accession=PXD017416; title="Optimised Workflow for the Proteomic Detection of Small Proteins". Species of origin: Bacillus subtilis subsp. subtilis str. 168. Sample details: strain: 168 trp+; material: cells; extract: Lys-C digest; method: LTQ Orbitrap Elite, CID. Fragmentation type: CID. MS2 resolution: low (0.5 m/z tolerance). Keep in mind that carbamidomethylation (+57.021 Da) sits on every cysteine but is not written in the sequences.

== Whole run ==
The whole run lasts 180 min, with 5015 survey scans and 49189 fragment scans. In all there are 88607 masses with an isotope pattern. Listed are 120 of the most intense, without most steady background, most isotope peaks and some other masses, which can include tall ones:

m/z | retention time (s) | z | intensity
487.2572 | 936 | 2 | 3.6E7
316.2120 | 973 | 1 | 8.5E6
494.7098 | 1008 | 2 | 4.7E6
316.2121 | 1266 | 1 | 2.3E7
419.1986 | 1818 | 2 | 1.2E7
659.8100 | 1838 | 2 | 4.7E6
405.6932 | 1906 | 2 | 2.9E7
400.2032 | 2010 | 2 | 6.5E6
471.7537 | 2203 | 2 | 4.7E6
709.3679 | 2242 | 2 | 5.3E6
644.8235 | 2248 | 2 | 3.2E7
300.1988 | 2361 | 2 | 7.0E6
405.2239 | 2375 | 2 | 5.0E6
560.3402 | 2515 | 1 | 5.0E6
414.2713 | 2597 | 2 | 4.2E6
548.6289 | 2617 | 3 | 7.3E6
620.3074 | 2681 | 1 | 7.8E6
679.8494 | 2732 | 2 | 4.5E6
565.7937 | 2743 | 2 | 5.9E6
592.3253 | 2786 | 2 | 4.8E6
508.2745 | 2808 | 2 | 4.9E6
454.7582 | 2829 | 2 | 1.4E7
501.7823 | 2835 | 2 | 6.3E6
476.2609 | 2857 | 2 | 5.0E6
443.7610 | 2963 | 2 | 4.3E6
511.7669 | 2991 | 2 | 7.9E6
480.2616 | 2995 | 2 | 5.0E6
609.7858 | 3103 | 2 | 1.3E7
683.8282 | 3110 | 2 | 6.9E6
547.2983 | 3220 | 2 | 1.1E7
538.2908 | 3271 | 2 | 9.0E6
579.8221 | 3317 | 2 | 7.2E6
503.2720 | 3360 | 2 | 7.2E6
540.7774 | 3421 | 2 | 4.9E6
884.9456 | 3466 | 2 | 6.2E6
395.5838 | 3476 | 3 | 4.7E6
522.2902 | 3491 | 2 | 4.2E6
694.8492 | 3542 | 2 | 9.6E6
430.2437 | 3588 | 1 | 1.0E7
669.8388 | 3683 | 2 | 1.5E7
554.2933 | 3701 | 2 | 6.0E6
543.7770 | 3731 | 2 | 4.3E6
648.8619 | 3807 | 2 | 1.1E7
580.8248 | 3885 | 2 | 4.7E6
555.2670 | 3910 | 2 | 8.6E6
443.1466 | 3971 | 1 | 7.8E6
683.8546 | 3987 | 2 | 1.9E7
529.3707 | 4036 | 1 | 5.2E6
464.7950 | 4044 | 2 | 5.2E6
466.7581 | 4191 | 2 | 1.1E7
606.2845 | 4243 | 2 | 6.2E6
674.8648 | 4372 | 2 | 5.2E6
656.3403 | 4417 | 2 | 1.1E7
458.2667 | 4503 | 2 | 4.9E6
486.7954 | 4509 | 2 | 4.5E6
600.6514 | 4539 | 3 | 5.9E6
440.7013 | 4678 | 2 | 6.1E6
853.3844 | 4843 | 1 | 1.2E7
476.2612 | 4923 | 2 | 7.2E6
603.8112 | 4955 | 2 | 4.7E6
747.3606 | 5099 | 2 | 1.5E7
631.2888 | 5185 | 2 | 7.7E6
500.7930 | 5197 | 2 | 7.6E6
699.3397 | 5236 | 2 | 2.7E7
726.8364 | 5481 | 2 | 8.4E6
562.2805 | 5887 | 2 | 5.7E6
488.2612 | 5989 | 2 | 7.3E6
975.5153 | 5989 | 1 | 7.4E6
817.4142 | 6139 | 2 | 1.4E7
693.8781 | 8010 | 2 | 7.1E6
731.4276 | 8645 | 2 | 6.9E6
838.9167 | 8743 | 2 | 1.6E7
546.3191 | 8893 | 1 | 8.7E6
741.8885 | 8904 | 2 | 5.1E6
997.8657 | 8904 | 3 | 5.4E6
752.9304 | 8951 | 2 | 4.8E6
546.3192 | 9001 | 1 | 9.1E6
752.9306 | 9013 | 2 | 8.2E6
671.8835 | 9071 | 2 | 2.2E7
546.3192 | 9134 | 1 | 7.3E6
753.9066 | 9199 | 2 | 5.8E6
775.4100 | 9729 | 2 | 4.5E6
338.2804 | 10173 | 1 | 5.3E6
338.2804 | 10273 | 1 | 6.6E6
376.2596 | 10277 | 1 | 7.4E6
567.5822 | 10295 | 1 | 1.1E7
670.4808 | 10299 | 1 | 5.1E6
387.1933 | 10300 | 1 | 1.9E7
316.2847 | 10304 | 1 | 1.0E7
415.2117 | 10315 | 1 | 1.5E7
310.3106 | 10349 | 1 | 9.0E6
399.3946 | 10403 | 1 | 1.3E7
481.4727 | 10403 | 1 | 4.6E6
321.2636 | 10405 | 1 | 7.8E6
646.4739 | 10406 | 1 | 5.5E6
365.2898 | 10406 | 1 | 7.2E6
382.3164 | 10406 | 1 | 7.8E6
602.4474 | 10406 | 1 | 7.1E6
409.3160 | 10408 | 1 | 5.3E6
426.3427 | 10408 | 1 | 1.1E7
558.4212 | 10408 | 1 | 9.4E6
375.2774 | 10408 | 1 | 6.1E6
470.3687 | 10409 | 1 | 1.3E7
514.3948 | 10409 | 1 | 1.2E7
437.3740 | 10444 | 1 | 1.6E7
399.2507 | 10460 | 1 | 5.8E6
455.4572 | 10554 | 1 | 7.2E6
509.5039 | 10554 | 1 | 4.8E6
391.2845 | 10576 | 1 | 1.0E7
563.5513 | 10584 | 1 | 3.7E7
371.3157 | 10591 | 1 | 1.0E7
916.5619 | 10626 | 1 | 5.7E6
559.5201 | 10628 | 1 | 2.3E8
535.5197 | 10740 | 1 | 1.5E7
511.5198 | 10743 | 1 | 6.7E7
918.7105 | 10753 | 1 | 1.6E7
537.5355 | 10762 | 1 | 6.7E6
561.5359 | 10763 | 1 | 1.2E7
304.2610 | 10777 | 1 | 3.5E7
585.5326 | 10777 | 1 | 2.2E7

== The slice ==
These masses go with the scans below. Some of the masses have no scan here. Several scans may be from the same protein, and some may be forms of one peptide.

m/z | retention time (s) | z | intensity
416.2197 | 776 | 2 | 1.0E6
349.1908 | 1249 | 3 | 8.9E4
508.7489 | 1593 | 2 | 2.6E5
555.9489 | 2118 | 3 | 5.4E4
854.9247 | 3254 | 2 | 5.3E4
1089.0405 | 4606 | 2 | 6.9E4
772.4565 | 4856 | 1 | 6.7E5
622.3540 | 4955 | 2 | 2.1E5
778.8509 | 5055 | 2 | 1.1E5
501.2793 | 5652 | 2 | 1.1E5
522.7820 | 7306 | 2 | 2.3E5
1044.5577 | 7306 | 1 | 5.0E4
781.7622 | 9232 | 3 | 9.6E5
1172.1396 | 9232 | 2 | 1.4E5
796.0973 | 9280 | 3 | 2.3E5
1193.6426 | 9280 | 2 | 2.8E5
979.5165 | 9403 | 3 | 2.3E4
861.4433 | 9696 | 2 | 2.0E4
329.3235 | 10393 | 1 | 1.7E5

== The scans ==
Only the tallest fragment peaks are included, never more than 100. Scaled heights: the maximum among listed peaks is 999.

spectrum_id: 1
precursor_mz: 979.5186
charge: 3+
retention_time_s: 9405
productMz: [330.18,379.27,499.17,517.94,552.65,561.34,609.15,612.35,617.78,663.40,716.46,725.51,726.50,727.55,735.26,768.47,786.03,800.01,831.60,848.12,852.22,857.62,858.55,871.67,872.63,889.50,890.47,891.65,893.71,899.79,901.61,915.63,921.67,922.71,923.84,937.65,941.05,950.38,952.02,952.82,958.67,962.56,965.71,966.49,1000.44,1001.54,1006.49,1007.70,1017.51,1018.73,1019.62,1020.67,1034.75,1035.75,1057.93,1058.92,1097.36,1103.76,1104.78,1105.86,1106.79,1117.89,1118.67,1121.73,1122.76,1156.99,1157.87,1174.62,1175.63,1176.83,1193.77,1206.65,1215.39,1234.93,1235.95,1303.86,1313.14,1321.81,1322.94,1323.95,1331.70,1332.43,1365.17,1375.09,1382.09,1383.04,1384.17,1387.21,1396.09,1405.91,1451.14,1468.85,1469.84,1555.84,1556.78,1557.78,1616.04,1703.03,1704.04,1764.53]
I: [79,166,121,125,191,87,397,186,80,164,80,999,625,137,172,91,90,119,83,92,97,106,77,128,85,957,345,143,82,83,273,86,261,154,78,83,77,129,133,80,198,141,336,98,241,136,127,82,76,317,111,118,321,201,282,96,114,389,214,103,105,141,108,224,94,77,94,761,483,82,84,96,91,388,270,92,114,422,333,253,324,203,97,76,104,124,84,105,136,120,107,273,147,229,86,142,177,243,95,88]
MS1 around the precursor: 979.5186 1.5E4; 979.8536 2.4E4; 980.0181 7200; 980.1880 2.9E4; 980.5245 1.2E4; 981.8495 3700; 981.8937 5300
Suggested sequence: (+43.01)-LRGEILPVISLFSFFGVEPEGSKDEK, probability 80%
Annotation:
725.51,b6
889.50,y8
1174.62,y11
1175.63,y11 M+1
1321.81,y12
1103.76,b10-H2O
1234.93,b11
890.47,y8 M+1
1322.94,y12 M+1
1331.70,b24^2+
1034.75,b9
1018.73,y9
1468.85,y13
901.61,b16-H2O^2+
1235.95,b11 M+1
921.67,b8
1703.03,y15
1555.84,y14
1121.73,b10
1035.75,b9 M+1
1616.04,b14
735.26,b13^2+ or y13^2+
663.40,y6
922.71,b8 M+1
1469.84,y13 M+1
1396.09,b25^2+
952.02,y17^2+
517.94,b9^2+
1019.62,y9 M+1
1106.79,y20^2+
852.22,y15^2+
1704.04,y15 M+1
1122.76,b10 M+1
1556.78,y14 M+1
893.71,a8

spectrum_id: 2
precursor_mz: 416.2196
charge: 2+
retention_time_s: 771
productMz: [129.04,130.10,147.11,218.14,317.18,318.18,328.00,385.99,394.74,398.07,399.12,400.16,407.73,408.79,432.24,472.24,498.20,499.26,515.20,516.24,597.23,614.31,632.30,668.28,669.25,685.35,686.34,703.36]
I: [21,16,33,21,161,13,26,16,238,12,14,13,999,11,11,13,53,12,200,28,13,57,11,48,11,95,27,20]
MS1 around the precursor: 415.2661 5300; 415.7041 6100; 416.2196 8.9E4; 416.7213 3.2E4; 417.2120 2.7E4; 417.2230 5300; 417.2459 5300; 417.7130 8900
Suggested sequence: (+43.01)-RAEDVAK, probability 90%
Annotation:
515.20,b4
317.18,y3
685.35,b6
498.20,b4-NH3
668.28,b6-NH3
147.11,y1
516.24,b4 M+1
686.34,b6 M+1
129.04,y1-H2O
218.14,y2
499.26,b4-NH3 M+1
669.25,b6-NH3 M+1

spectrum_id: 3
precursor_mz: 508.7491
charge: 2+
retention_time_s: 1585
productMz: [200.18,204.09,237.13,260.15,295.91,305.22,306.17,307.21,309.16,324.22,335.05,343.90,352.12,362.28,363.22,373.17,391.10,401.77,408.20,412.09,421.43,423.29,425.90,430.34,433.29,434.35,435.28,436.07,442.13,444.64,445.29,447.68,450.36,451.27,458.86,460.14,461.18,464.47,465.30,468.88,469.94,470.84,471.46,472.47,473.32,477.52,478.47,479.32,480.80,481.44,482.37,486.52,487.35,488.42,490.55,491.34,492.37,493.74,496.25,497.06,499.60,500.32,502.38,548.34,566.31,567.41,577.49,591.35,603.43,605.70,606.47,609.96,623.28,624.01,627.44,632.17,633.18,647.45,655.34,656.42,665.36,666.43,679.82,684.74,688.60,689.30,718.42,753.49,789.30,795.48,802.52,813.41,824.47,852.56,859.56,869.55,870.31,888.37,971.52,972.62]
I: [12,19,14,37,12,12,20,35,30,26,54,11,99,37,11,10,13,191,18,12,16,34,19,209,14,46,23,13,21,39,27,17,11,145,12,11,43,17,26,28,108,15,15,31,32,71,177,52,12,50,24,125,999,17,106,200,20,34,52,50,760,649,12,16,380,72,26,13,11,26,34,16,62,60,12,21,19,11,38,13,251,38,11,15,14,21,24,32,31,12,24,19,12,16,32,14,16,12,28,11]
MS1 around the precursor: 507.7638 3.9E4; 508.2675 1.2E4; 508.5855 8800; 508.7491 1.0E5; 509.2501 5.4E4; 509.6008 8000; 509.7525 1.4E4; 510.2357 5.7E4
Suggested sequence: (+43.01)-NGHVGFGTGK, probability 85%
Annotation:
499.60,prec-H2O^2+
566.31,y6
665.36,y7
430.34,y9^2+
491.34,y5-H2O or b5-NH3
401.77,y8^2+
451.27,b4
352.12,b3
567.41,y6 M+1
335.05,b3-NH3
666.43,y7 M+1
655.34,b6
362.28,y4
423.29,a4
859.56,y9
802.52,y8
656.42,b6 M+1
363.22,y4 M+1

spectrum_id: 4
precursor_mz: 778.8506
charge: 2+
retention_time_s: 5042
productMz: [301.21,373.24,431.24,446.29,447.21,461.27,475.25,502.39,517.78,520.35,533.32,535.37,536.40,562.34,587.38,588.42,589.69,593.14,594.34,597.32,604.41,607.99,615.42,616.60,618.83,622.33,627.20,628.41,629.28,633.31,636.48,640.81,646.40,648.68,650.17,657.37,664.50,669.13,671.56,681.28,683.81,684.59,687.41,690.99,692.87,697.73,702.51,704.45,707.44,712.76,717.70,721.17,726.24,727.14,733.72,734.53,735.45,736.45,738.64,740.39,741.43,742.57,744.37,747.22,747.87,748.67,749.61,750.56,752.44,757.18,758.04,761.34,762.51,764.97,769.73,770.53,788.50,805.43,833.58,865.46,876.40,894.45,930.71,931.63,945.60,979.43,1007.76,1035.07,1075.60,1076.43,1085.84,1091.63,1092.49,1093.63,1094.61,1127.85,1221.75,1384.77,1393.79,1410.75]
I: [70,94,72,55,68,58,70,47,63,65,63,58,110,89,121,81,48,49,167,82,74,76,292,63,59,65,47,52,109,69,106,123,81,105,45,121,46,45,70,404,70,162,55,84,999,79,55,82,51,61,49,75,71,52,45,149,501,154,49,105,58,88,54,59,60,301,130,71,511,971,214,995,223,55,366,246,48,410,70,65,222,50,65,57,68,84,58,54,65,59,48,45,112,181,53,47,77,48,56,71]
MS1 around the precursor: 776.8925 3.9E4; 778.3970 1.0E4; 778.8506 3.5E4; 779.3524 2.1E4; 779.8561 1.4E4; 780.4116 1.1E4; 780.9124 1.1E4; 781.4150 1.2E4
Suggested sequence: (+43.01)-EAGYNNIASFENGK, probability 85%
Annotation:
692.87,y13^2+
752.44,y7
805.43,b7
681.28,y6
769.73,prec-H2O^2+
876.40,b8
1093.63,y10
594.34,y5
657.37,y12^2+
1092.49,b10-H2O
979.43,y9
1410.75,b13
865.46,y8
1075.60,y10-H2O
446.29,b4-H2O
1094.61,y10 M+1
1384.77,y13

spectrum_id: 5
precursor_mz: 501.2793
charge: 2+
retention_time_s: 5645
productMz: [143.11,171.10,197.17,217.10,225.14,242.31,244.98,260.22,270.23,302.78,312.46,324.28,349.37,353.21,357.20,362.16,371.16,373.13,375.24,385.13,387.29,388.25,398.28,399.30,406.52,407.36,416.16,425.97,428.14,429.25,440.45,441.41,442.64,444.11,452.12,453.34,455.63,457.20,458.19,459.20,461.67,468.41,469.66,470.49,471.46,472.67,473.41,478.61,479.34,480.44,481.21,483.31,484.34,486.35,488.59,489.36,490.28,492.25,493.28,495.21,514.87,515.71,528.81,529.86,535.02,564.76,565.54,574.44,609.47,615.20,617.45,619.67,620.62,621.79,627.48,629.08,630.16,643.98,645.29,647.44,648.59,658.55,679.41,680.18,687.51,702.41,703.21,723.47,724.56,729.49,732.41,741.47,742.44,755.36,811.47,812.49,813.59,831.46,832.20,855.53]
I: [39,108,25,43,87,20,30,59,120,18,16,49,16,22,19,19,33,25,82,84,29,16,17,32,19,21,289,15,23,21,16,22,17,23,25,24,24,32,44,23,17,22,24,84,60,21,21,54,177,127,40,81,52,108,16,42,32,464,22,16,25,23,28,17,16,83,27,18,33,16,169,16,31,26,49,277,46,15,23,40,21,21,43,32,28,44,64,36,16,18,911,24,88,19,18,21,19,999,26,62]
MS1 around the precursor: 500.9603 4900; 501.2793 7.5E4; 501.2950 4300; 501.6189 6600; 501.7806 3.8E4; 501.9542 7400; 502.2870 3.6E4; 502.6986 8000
Suggested sequence: GLVDLEDLK, probability 99%
Annotation:
831.46,y7
732.41,y6
492.25,prec-H2O^2+
416.16,y7^2+
617.45,y5
270.23,b3
171.10,b2
486.35,y4-H2O
742.44,b7
385.13,b4
375.24,y3
855.53,b8
260.22,y2
627.48,b6
143.11,a2

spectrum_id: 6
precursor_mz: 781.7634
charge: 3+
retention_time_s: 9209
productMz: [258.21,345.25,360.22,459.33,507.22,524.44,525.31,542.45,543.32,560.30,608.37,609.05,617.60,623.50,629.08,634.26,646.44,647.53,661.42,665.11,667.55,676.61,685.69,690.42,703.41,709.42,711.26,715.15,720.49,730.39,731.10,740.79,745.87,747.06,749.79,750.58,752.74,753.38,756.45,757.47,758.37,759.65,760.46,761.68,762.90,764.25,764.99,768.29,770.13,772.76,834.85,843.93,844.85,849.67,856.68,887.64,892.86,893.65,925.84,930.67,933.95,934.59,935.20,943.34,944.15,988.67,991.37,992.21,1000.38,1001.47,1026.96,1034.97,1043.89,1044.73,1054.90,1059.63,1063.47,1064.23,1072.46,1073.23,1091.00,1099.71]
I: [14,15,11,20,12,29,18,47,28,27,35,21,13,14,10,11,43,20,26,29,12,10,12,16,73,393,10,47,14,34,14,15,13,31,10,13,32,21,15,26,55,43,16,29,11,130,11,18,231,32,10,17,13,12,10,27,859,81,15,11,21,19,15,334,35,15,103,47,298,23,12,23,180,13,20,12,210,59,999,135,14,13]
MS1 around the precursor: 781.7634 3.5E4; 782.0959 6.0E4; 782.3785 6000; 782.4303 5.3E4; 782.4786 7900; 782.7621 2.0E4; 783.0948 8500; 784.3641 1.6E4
Suggested sequence: SLGSNTPINMIRATLQGLSELK, probability 99%
Annotation:
1072.46,y20^2+
892.86,y16^2+
709.42,y20-H2O^3+ or y20-NH3^3+
943.34,y17^2+
1000.38,y18^2+
770.13,b8
1063.47,y20-H2O^2+ or y20-NH3^2+
1043.89,y19^2+
991.37,y18-H2O^2+ or y18-NH3^2+
646.44,y6
608.37,y11^2+
730.39,y13^2+
665.11,y12^2+
560.30,b6
887.64,y8
757.47,y7-NH3
753.38,b8-NH3
647.53,y6 M+1

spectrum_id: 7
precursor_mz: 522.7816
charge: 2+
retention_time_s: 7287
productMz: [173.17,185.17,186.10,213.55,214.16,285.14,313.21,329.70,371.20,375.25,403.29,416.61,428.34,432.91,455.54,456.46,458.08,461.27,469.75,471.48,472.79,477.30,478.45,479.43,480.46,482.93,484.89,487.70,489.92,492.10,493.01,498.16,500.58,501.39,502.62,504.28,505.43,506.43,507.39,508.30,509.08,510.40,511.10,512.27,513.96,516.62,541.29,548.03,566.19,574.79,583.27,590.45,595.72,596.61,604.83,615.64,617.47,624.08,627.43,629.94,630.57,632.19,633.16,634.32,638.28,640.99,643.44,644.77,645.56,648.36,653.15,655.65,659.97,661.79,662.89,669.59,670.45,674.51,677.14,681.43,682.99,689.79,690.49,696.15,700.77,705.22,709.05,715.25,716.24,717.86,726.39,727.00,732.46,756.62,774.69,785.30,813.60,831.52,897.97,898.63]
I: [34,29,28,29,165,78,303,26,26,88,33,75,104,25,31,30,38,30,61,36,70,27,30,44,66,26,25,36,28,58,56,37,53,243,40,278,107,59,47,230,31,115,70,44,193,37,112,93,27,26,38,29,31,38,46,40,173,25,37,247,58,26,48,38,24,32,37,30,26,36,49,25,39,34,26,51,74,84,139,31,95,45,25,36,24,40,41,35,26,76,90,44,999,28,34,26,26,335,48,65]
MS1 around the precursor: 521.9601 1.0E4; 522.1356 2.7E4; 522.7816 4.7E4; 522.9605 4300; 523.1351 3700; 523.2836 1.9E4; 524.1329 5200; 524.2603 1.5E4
Against scan 5, the neutral mass is about 43.00 Da heavier. Shared peaks include scan 5's y3, y5, y6 and y7. Moved by the same mass: that scan's b2 to 214.16, b3 to 313.21, b4 to 428.34, b6 to 670.45.
Suggested sequence: (+43.01)-GLVDLEDLK, probability 90%
Annotation:
732.46,y6
831.52,y7
313.21,b3
504.28,y4
513.96,prec-H2O^2+
617.47,y5
214.16,b2
541.29,b5
505.43,y4 M+1
428.34,b4
375.25,y3
670.45,b6

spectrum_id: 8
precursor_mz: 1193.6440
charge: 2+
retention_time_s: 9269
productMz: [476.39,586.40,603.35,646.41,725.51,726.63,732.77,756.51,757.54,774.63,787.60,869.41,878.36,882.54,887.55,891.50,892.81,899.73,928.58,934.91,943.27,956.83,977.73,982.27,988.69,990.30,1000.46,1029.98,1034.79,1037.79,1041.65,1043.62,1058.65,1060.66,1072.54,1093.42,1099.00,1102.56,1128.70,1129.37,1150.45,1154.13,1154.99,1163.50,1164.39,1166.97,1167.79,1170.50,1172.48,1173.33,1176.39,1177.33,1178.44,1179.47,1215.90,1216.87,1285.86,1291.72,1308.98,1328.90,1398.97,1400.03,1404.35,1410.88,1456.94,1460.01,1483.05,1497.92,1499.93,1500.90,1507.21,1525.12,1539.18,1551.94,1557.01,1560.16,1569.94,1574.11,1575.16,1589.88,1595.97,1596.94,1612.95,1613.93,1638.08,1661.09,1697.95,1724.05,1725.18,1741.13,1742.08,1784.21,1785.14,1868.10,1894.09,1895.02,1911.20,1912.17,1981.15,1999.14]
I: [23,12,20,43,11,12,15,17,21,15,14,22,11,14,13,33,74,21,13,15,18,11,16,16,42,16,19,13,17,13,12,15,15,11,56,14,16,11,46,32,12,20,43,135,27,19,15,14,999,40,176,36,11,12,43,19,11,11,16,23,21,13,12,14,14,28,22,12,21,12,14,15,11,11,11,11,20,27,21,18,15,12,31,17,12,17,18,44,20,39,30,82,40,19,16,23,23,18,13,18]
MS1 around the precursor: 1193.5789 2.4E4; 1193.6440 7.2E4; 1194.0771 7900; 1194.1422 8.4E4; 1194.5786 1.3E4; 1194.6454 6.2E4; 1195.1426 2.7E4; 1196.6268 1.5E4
Compared with scan 6, this peptide measures about 43.01 Da heavier. The peaks in common include that scan's y6, y16^2+ and y20^2+. Moved by the same mass: scan 6's b6 to 603.35.
Suggested sequence: (+43.01)-SLGSNTPINMIRATLQGLSELK, probability 85%
Annotation:
1784.21,y16
892.81,y16^2+
1072.54,y20^2+
1128.70,y21^2+
1724.05,b16-NH3
646.41,y6
1215.90,y11
988.69,y9
1785.14,y16 M+1
1741.13,b16
1612.95,b15
1742.08,b16 M+1
1460.01,y13
1574.11,y14
1911.20,b18
476.39,y4
1328.90,y12
1483.05,b14-NH3
1499.93,b14
1398.97,b13
757.54,y7-NH3
1575.16,y14 M+1
603.35,b6
1725.18,b16-NH3 M+1
1216.87,y11 M+1
1912.17,b18 M+1
1613.93,b15 M+1
1400.03,b13 M+1
1500.90,b14 M+1

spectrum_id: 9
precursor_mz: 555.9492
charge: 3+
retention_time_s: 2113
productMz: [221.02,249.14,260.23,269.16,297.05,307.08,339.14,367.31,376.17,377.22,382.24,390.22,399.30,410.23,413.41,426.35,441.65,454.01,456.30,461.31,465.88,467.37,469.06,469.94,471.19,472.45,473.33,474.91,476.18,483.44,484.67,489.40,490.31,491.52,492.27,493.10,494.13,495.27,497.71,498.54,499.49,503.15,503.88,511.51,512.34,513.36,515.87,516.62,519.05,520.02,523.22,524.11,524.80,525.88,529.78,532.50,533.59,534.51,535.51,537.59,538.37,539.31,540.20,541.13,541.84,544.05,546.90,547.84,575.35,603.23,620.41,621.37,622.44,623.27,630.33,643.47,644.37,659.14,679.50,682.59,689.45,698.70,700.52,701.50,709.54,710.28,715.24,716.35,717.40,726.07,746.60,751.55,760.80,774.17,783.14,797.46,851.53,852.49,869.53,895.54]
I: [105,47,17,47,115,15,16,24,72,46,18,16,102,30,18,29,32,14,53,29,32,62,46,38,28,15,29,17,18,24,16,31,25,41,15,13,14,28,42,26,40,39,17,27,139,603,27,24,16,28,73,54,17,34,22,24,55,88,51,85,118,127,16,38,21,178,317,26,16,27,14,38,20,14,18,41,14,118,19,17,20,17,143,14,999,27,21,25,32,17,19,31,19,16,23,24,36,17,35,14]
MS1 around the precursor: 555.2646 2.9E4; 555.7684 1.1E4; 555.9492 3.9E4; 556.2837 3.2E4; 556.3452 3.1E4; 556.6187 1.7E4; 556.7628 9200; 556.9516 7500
Suggested sequence: TFTGPHGGGGPGSGPVGVK, probability 99%
Annotation:
709.54,y17^2+
513.36,y13^2+
546.90,b13-H2O^2+
700.52,y8
512.34,b12^2+
539.31,y6-NH3
659.14,y16^2+
538.37,y6-H2O
221.02,a2
399.30,y9^2+
249.14,b2
643.47,y7
869.53,b10
797.46,y9
540.20,y6-NH3 M+1
644.37,y7 M+1
701.50,y8 M+1

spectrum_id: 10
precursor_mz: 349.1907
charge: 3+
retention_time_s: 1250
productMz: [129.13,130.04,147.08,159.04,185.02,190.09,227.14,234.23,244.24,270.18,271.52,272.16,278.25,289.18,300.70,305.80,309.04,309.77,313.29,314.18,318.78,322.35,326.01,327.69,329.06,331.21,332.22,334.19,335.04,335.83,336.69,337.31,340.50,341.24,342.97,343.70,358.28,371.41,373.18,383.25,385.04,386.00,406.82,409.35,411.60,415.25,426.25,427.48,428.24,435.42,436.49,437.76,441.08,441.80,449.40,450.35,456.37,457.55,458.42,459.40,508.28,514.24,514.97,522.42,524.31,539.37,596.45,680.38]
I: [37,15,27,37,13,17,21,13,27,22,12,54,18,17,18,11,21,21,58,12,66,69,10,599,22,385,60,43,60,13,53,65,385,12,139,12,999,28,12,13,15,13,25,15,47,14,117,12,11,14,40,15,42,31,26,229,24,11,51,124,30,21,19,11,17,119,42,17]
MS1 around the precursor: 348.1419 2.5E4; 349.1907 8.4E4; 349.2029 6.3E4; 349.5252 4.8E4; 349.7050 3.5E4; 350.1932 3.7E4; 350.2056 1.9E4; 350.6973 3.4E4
Suggested sequence: (+43.01)-MRRIDPSK, probability 45%
Annotation:
358.28,y6^2+ or b5^2+
331.21,y3
450.35,b7^2+
459.40,a3
436.49,y7^2+
129.13,y1-H2O
406.82,b6^2+

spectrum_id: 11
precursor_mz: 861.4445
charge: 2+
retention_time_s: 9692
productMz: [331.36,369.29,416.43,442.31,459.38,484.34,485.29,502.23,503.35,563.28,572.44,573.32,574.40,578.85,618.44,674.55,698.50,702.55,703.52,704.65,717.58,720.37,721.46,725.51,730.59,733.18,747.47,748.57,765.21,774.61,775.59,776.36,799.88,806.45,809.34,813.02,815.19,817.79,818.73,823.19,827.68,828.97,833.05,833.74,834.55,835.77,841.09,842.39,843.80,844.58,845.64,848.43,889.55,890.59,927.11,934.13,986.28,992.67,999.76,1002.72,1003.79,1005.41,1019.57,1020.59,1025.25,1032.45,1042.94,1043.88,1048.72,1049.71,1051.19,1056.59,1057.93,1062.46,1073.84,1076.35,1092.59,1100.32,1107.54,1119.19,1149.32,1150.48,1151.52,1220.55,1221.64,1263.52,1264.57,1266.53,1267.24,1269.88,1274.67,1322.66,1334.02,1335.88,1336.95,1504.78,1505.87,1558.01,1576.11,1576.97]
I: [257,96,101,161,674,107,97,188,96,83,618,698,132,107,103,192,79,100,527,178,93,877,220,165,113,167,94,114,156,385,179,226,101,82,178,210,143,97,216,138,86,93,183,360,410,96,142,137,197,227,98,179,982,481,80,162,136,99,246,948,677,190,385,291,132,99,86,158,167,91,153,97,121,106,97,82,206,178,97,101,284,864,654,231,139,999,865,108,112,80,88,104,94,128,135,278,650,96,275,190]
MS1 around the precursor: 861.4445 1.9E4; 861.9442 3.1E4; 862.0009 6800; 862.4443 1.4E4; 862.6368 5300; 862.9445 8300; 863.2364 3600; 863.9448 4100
Suggested sequence: (+43.01)-ETLDAFIDAMIQIAK, probability 90%
Annotation:
1263.52,b11
889.55,y8
1002.72,y9
720.37,b6
1264.57,b11 M+1
1150.48,b10
573.32,b5
1003.79,y9 M+1
459.38,y4
1151.52,b10 M+1
572.44,y5
703.52,y6
890.59,y8 M+1
774.61,y7
1019.57,b9
1020.59,b9 M+1
1504.78,b13
331.36,y3
1220.55,y11
721.46,b6 M+1
502.23,b4
775.59,y7 M+1
704.65,y6 M+1
442.31,y4-NH3
1221.64,y11 M+1
1336.95,y12 M+1
574.40,b5 M+1
1335.88,y12
484.34,b4-H2O
369.29,b3-H2O

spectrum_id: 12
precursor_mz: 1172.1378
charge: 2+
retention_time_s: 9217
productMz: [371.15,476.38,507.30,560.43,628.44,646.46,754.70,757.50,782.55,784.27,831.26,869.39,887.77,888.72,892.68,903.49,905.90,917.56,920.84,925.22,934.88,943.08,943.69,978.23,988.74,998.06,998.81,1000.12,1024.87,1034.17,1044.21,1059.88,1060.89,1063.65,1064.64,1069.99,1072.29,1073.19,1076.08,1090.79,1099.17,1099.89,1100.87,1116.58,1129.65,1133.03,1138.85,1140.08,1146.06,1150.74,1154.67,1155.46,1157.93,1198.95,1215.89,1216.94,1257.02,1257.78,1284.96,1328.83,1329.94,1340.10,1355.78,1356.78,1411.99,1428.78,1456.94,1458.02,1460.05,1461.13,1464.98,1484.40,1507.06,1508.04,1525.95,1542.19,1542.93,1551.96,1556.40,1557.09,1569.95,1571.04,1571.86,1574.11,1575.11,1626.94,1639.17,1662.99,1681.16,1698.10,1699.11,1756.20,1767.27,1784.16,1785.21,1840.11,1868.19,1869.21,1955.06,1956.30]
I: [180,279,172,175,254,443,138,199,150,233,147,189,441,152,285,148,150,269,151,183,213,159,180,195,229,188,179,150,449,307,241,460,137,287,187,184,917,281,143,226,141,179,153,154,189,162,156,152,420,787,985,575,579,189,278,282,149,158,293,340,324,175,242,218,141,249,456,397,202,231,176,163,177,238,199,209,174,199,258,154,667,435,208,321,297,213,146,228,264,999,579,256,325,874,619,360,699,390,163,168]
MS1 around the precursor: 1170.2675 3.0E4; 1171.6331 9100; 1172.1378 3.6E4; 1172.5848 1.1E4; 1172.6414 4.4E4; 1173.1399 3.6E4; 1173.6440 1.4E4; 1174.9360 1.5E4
Same neutral mass as scan 6, at another charge and at about the same time. Shared peaks include that scan's b6, y6, y8, y16^2+, y18^2+ and y20^2+.
Suggested sequence: SLGSNTPINMIRATLQGLSELK, probability 99%
Annotation:
1698.10,b16
1072.29,y20^2+
1784.16,y16
1868.19,b18
1569.95,b15
1785.21,y16 M+1
1699.11,b16 M+1
1059.88,y10
1456.94,b14
646.46,y6
887.77,y8
1571.04,b15 M+1
1458.02,b14 M+1
1869.21,b18 M+1
1328.83,y12
1329.94,y12 M+1
1574.11,y14
1575.11,y14 M+1
1284.96,b12
892.68,y16^2+
476.38,y4
1215.89,y11
628.44,y6-H2O
1355.78,b13
988.74,y9
1356.78,b13 M+1
1460.05,y13
1551.96,b15-H2O
757.50,y7-NH3
998.81,b10-NH3
560.43,b6
1955.06,b19
1557.09,y14-NH3
888.72,y8 M+1
1000.12,y18^2+
1060.89,y10 M+1

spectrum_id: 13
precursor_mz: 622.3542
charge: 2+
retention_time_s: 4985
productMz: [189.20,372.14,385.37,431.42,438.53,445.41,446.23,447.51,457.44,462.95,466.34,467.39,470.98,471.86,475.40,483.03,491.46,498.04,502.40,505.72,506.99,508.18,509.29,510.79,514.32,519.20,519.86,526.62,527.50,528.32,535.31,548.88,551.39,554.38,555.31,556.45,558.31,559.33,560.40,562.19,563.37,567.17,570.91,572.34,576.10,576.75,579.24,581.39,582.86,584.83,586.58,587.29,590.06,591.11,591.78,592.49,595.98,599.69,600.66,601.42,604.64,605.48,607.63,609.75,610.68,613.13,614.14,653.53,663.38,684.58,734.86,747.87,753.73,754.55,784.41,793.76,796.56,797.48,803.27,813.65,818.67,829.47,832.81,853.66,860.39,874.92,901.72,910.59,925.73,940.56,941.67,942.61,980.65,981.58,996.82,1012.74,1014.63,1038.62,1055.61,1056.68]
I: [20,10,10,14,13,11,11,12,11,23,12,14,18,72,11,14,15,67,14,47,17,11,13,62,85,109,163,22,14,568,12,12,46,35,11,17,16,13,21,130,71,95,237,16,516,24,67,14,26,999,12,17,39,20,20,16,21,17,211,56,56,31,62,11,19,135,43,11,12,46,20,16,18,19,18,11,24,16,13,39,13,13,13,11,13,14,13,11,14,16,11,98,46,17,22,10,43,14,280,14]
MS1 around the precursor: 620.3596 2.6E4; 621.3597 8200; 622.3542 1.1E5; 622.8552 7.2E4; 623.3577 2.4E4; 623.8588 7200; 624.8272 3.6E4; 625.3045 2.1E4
Suggested sequence: (+43.01)-LRGKSVEELLG, probability 65%; alternatively LRGK(+43.01)SVEELLG, probability 15%
Positional isomers that this scan does not fully resolve.
Annotation for the leading candidate:
584.83,b10^2+
528.32,b9^2+
576.10,b10-H2O^2+
1055.61,b9
613.13,prec-H2O^2+
942.61,b8
684.58,b6
813.65,b7
796.56,b7-NH3
560.40,y5
1056.68,b9 M+1

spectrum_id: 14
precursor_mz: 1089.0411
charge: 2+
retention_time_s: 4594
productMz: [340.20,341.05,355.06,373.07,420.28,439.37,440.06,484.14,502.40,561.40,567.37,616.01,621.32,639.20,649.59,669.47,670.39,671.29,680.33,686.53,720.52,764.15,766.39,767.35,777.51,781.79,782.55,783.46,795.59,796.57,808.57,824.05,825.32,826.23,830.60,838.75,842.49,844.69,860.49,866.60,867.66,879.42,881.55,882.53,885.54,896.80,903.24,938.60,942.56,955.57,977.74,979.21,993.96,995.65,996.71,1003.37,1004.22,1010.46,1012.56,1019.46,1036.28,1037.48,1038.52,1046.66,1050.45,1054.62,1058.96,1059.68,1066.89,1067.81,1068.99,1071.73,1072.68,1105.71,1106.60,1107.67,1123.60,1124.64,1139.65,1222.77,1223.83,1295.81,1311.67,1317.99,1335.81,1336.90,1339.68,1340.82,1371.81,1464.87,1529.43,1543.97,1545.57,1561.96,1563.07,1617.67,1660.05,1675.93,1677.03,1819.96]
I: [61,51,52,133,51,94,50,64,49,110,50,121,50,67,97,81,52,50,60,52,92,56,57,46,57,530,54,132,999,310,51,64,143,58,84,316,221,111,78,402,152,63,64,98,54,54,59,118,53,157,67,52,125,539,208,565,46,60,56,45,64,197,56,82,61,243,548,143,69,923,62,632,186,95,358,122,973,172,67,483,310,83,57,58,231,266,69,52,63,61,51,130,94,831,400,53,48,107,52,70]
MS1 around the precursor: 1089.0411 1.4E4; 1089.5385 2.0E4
Suggested sequence: (+43.01)-EAEENPELVQEAPHTTIVK, probability 85%
Annotation:
795.59,y7
1123.60,y10
1561.96,y14
1003.37,y18^2+
995.65,y9
781.79,y14^2+
1222.77,y11
866.60,y8
1563.07,y14 M+1
838.75,y15^2+
796.57,y7 M+1
1223.83,y11 M+1
1054.62,b9
1335.81,y12
842.49,b7
996.71,y9 M+1
1037.48,b9-NH3
1124.64,y10 M+1
955.57,b8
867.66,y8 M+1
825.32,b7-NH3
373.07,b3
1543.97,y14-H2O
938.60,b8-NH3
561.40,y5
1675.93,y15
1105.71,y10-H2O
977.74,y9-H2O
1464.87,y13
903.24,y16^2+
826.23,b7-NH3 M+1
1311.67,b11
777.51,y7-H2O
1038.52,b9-NH3 M+1
1677.03,y15 M+1
502.40,b4

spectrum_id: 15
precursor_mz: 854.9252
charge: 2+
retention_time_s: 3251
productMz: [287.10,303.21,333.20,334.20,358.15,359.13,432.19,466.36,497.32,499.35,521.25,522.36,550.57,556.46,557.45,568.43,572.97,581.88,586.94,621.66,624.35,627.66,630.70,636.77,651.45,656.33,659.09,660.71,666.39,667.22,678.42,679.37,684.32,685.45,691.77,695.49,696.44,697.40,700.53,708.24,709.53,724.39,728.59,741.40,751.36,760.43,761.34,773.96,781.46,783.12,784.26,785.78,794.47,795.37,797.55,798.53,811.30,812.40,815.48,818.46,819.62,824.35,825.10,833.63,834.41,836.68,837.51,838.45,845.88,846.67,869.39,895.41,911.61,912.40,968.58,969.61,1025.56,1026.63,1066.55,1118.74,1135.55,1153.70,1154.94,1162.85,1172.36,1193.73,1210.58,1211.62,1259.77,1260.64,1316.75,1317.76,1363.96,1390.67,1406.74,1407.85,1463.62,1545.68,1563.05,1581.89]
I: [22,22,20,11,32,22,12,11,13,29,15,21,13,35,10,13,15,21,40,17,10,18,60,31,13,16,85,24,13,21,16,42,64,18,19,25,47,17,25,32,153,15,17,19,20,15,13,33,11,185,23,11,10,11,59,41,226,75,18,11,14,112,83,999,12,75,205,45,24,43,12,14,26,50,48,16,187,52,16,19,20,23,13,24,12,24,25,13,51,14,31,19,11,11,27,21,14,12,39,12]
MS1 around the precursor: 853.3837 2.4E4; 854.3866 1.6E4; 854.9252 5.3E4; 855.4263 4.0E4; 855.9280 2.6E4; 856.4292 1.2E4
Against scan 9, the neutral mass is about 43.01 Da heavier. Shared peaks include scan 9's y8, y9, y16^2+ and y17^2+. Shifted by that mass: that scan's b10 to 912.40.
Suggested sequence: (+43.01)-TFTGPHGGGGPGSGPVGVK, probability 85%
Annotation:
837.51,b9-H2O or y10-NH3
1025.56,y13
783.12,y18^2+
709.53,y17^2+
659.09,y16^2+
836.68,y10-H2O
684.32,b6
630.70,y15^2+
797.55,y9
1026.63,y13 M+1
1259.77,y15
912.40,b10
968.58,y12
556.46,y6
1316.75,y16
499.35,y5
1406.74,b16
911.61,y11
1210.58,b14
700.53,y8
1162.85,y14
1153.70,b13
303.21,y3
1407.85,b16 M+1
581.88,y14^2+
1135.55,b13-H2O
1317.76,y16 M+1
685.45,b6 M+1
969.61,y12 M+1
1260.64,y15 M+1
1211.62,b14 M+1
557.45,y6 M+1

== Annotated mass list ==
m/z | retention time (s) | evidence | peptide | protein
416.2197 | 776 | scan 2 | (+43.01)-RAEDVAK | rpsE
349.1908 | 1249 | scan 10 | (+43.01)-MRRIDPSK (only a guess) | rpsE, if the peptide is right
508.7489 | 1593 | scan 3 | (+43.01)-NGHVGFGTGK | rpsE
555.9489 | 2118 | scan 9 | TFTGPHGGGGPGSGPVGVK | gcvPB
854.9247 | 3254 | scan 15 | (+43.01)-TFTGPHGGGGPGSGPVGVK | gcvPB
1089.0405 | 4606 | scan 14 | (+43.01)-EAEENPELVQEAPHTTIVK | gcvPB
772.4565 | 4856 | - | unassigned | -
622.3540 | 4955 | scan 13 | (+43.01)-LRGKSVEELLG (uncertain) | rpsE, if the peptide is right
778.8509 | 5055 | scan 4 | (+43.01)-EAGYNNIASFENGK | cheV
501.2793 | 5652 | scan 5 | GLVDLEDLK | gcvPB
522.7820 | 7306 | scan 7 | (+43.01)-GLVDLEDLK | gcvPB
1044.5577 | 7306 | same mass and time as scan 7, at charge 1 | (+43.01)-GLVDLEDLK | gcvPB
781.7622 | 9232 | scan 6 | SLGSNTPINMIRATLQGLSELK | rpsE
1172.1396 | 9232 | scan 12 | SLGSNTPINMIRATLQGLSELK | rpsE
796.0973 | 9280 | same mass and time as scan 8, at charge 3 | (+43.01)-SLGSNTPINMIRATLQGLSELK | rpsE
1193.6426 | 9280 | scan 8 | (+43.01)-SLGSNTPINMIRATLQGLSELK | rpsE
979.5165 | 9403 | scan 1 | (+43.01)-LRGEILPVISLFSFFGVEPEGSKDEK (uncertain) | cheV, if the peptide is right
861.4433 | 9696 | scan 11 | (+43.01)-ETLDAFIDAMIQIAK | gcvPB
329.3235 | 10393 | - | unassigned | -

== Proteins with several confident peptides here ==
- Scans 2, 3, 6, 8 and 12: 3 peptides of Small ribosomal subunit protein uS5 (rpsE, P21467). These scans cover residues 43-52 and 127-155 of its 166 residues. Scans 10 and 13 may belong here too.
- Scans 5, 7, 9, 11, 14 and 15: 4 peptides of Probable glycine dehydrogenase (decarboxylating) subunit 2 (gcvPB, P54377). These scans cover residues 196-204, 274-292 and 435-468 of its 488 residues.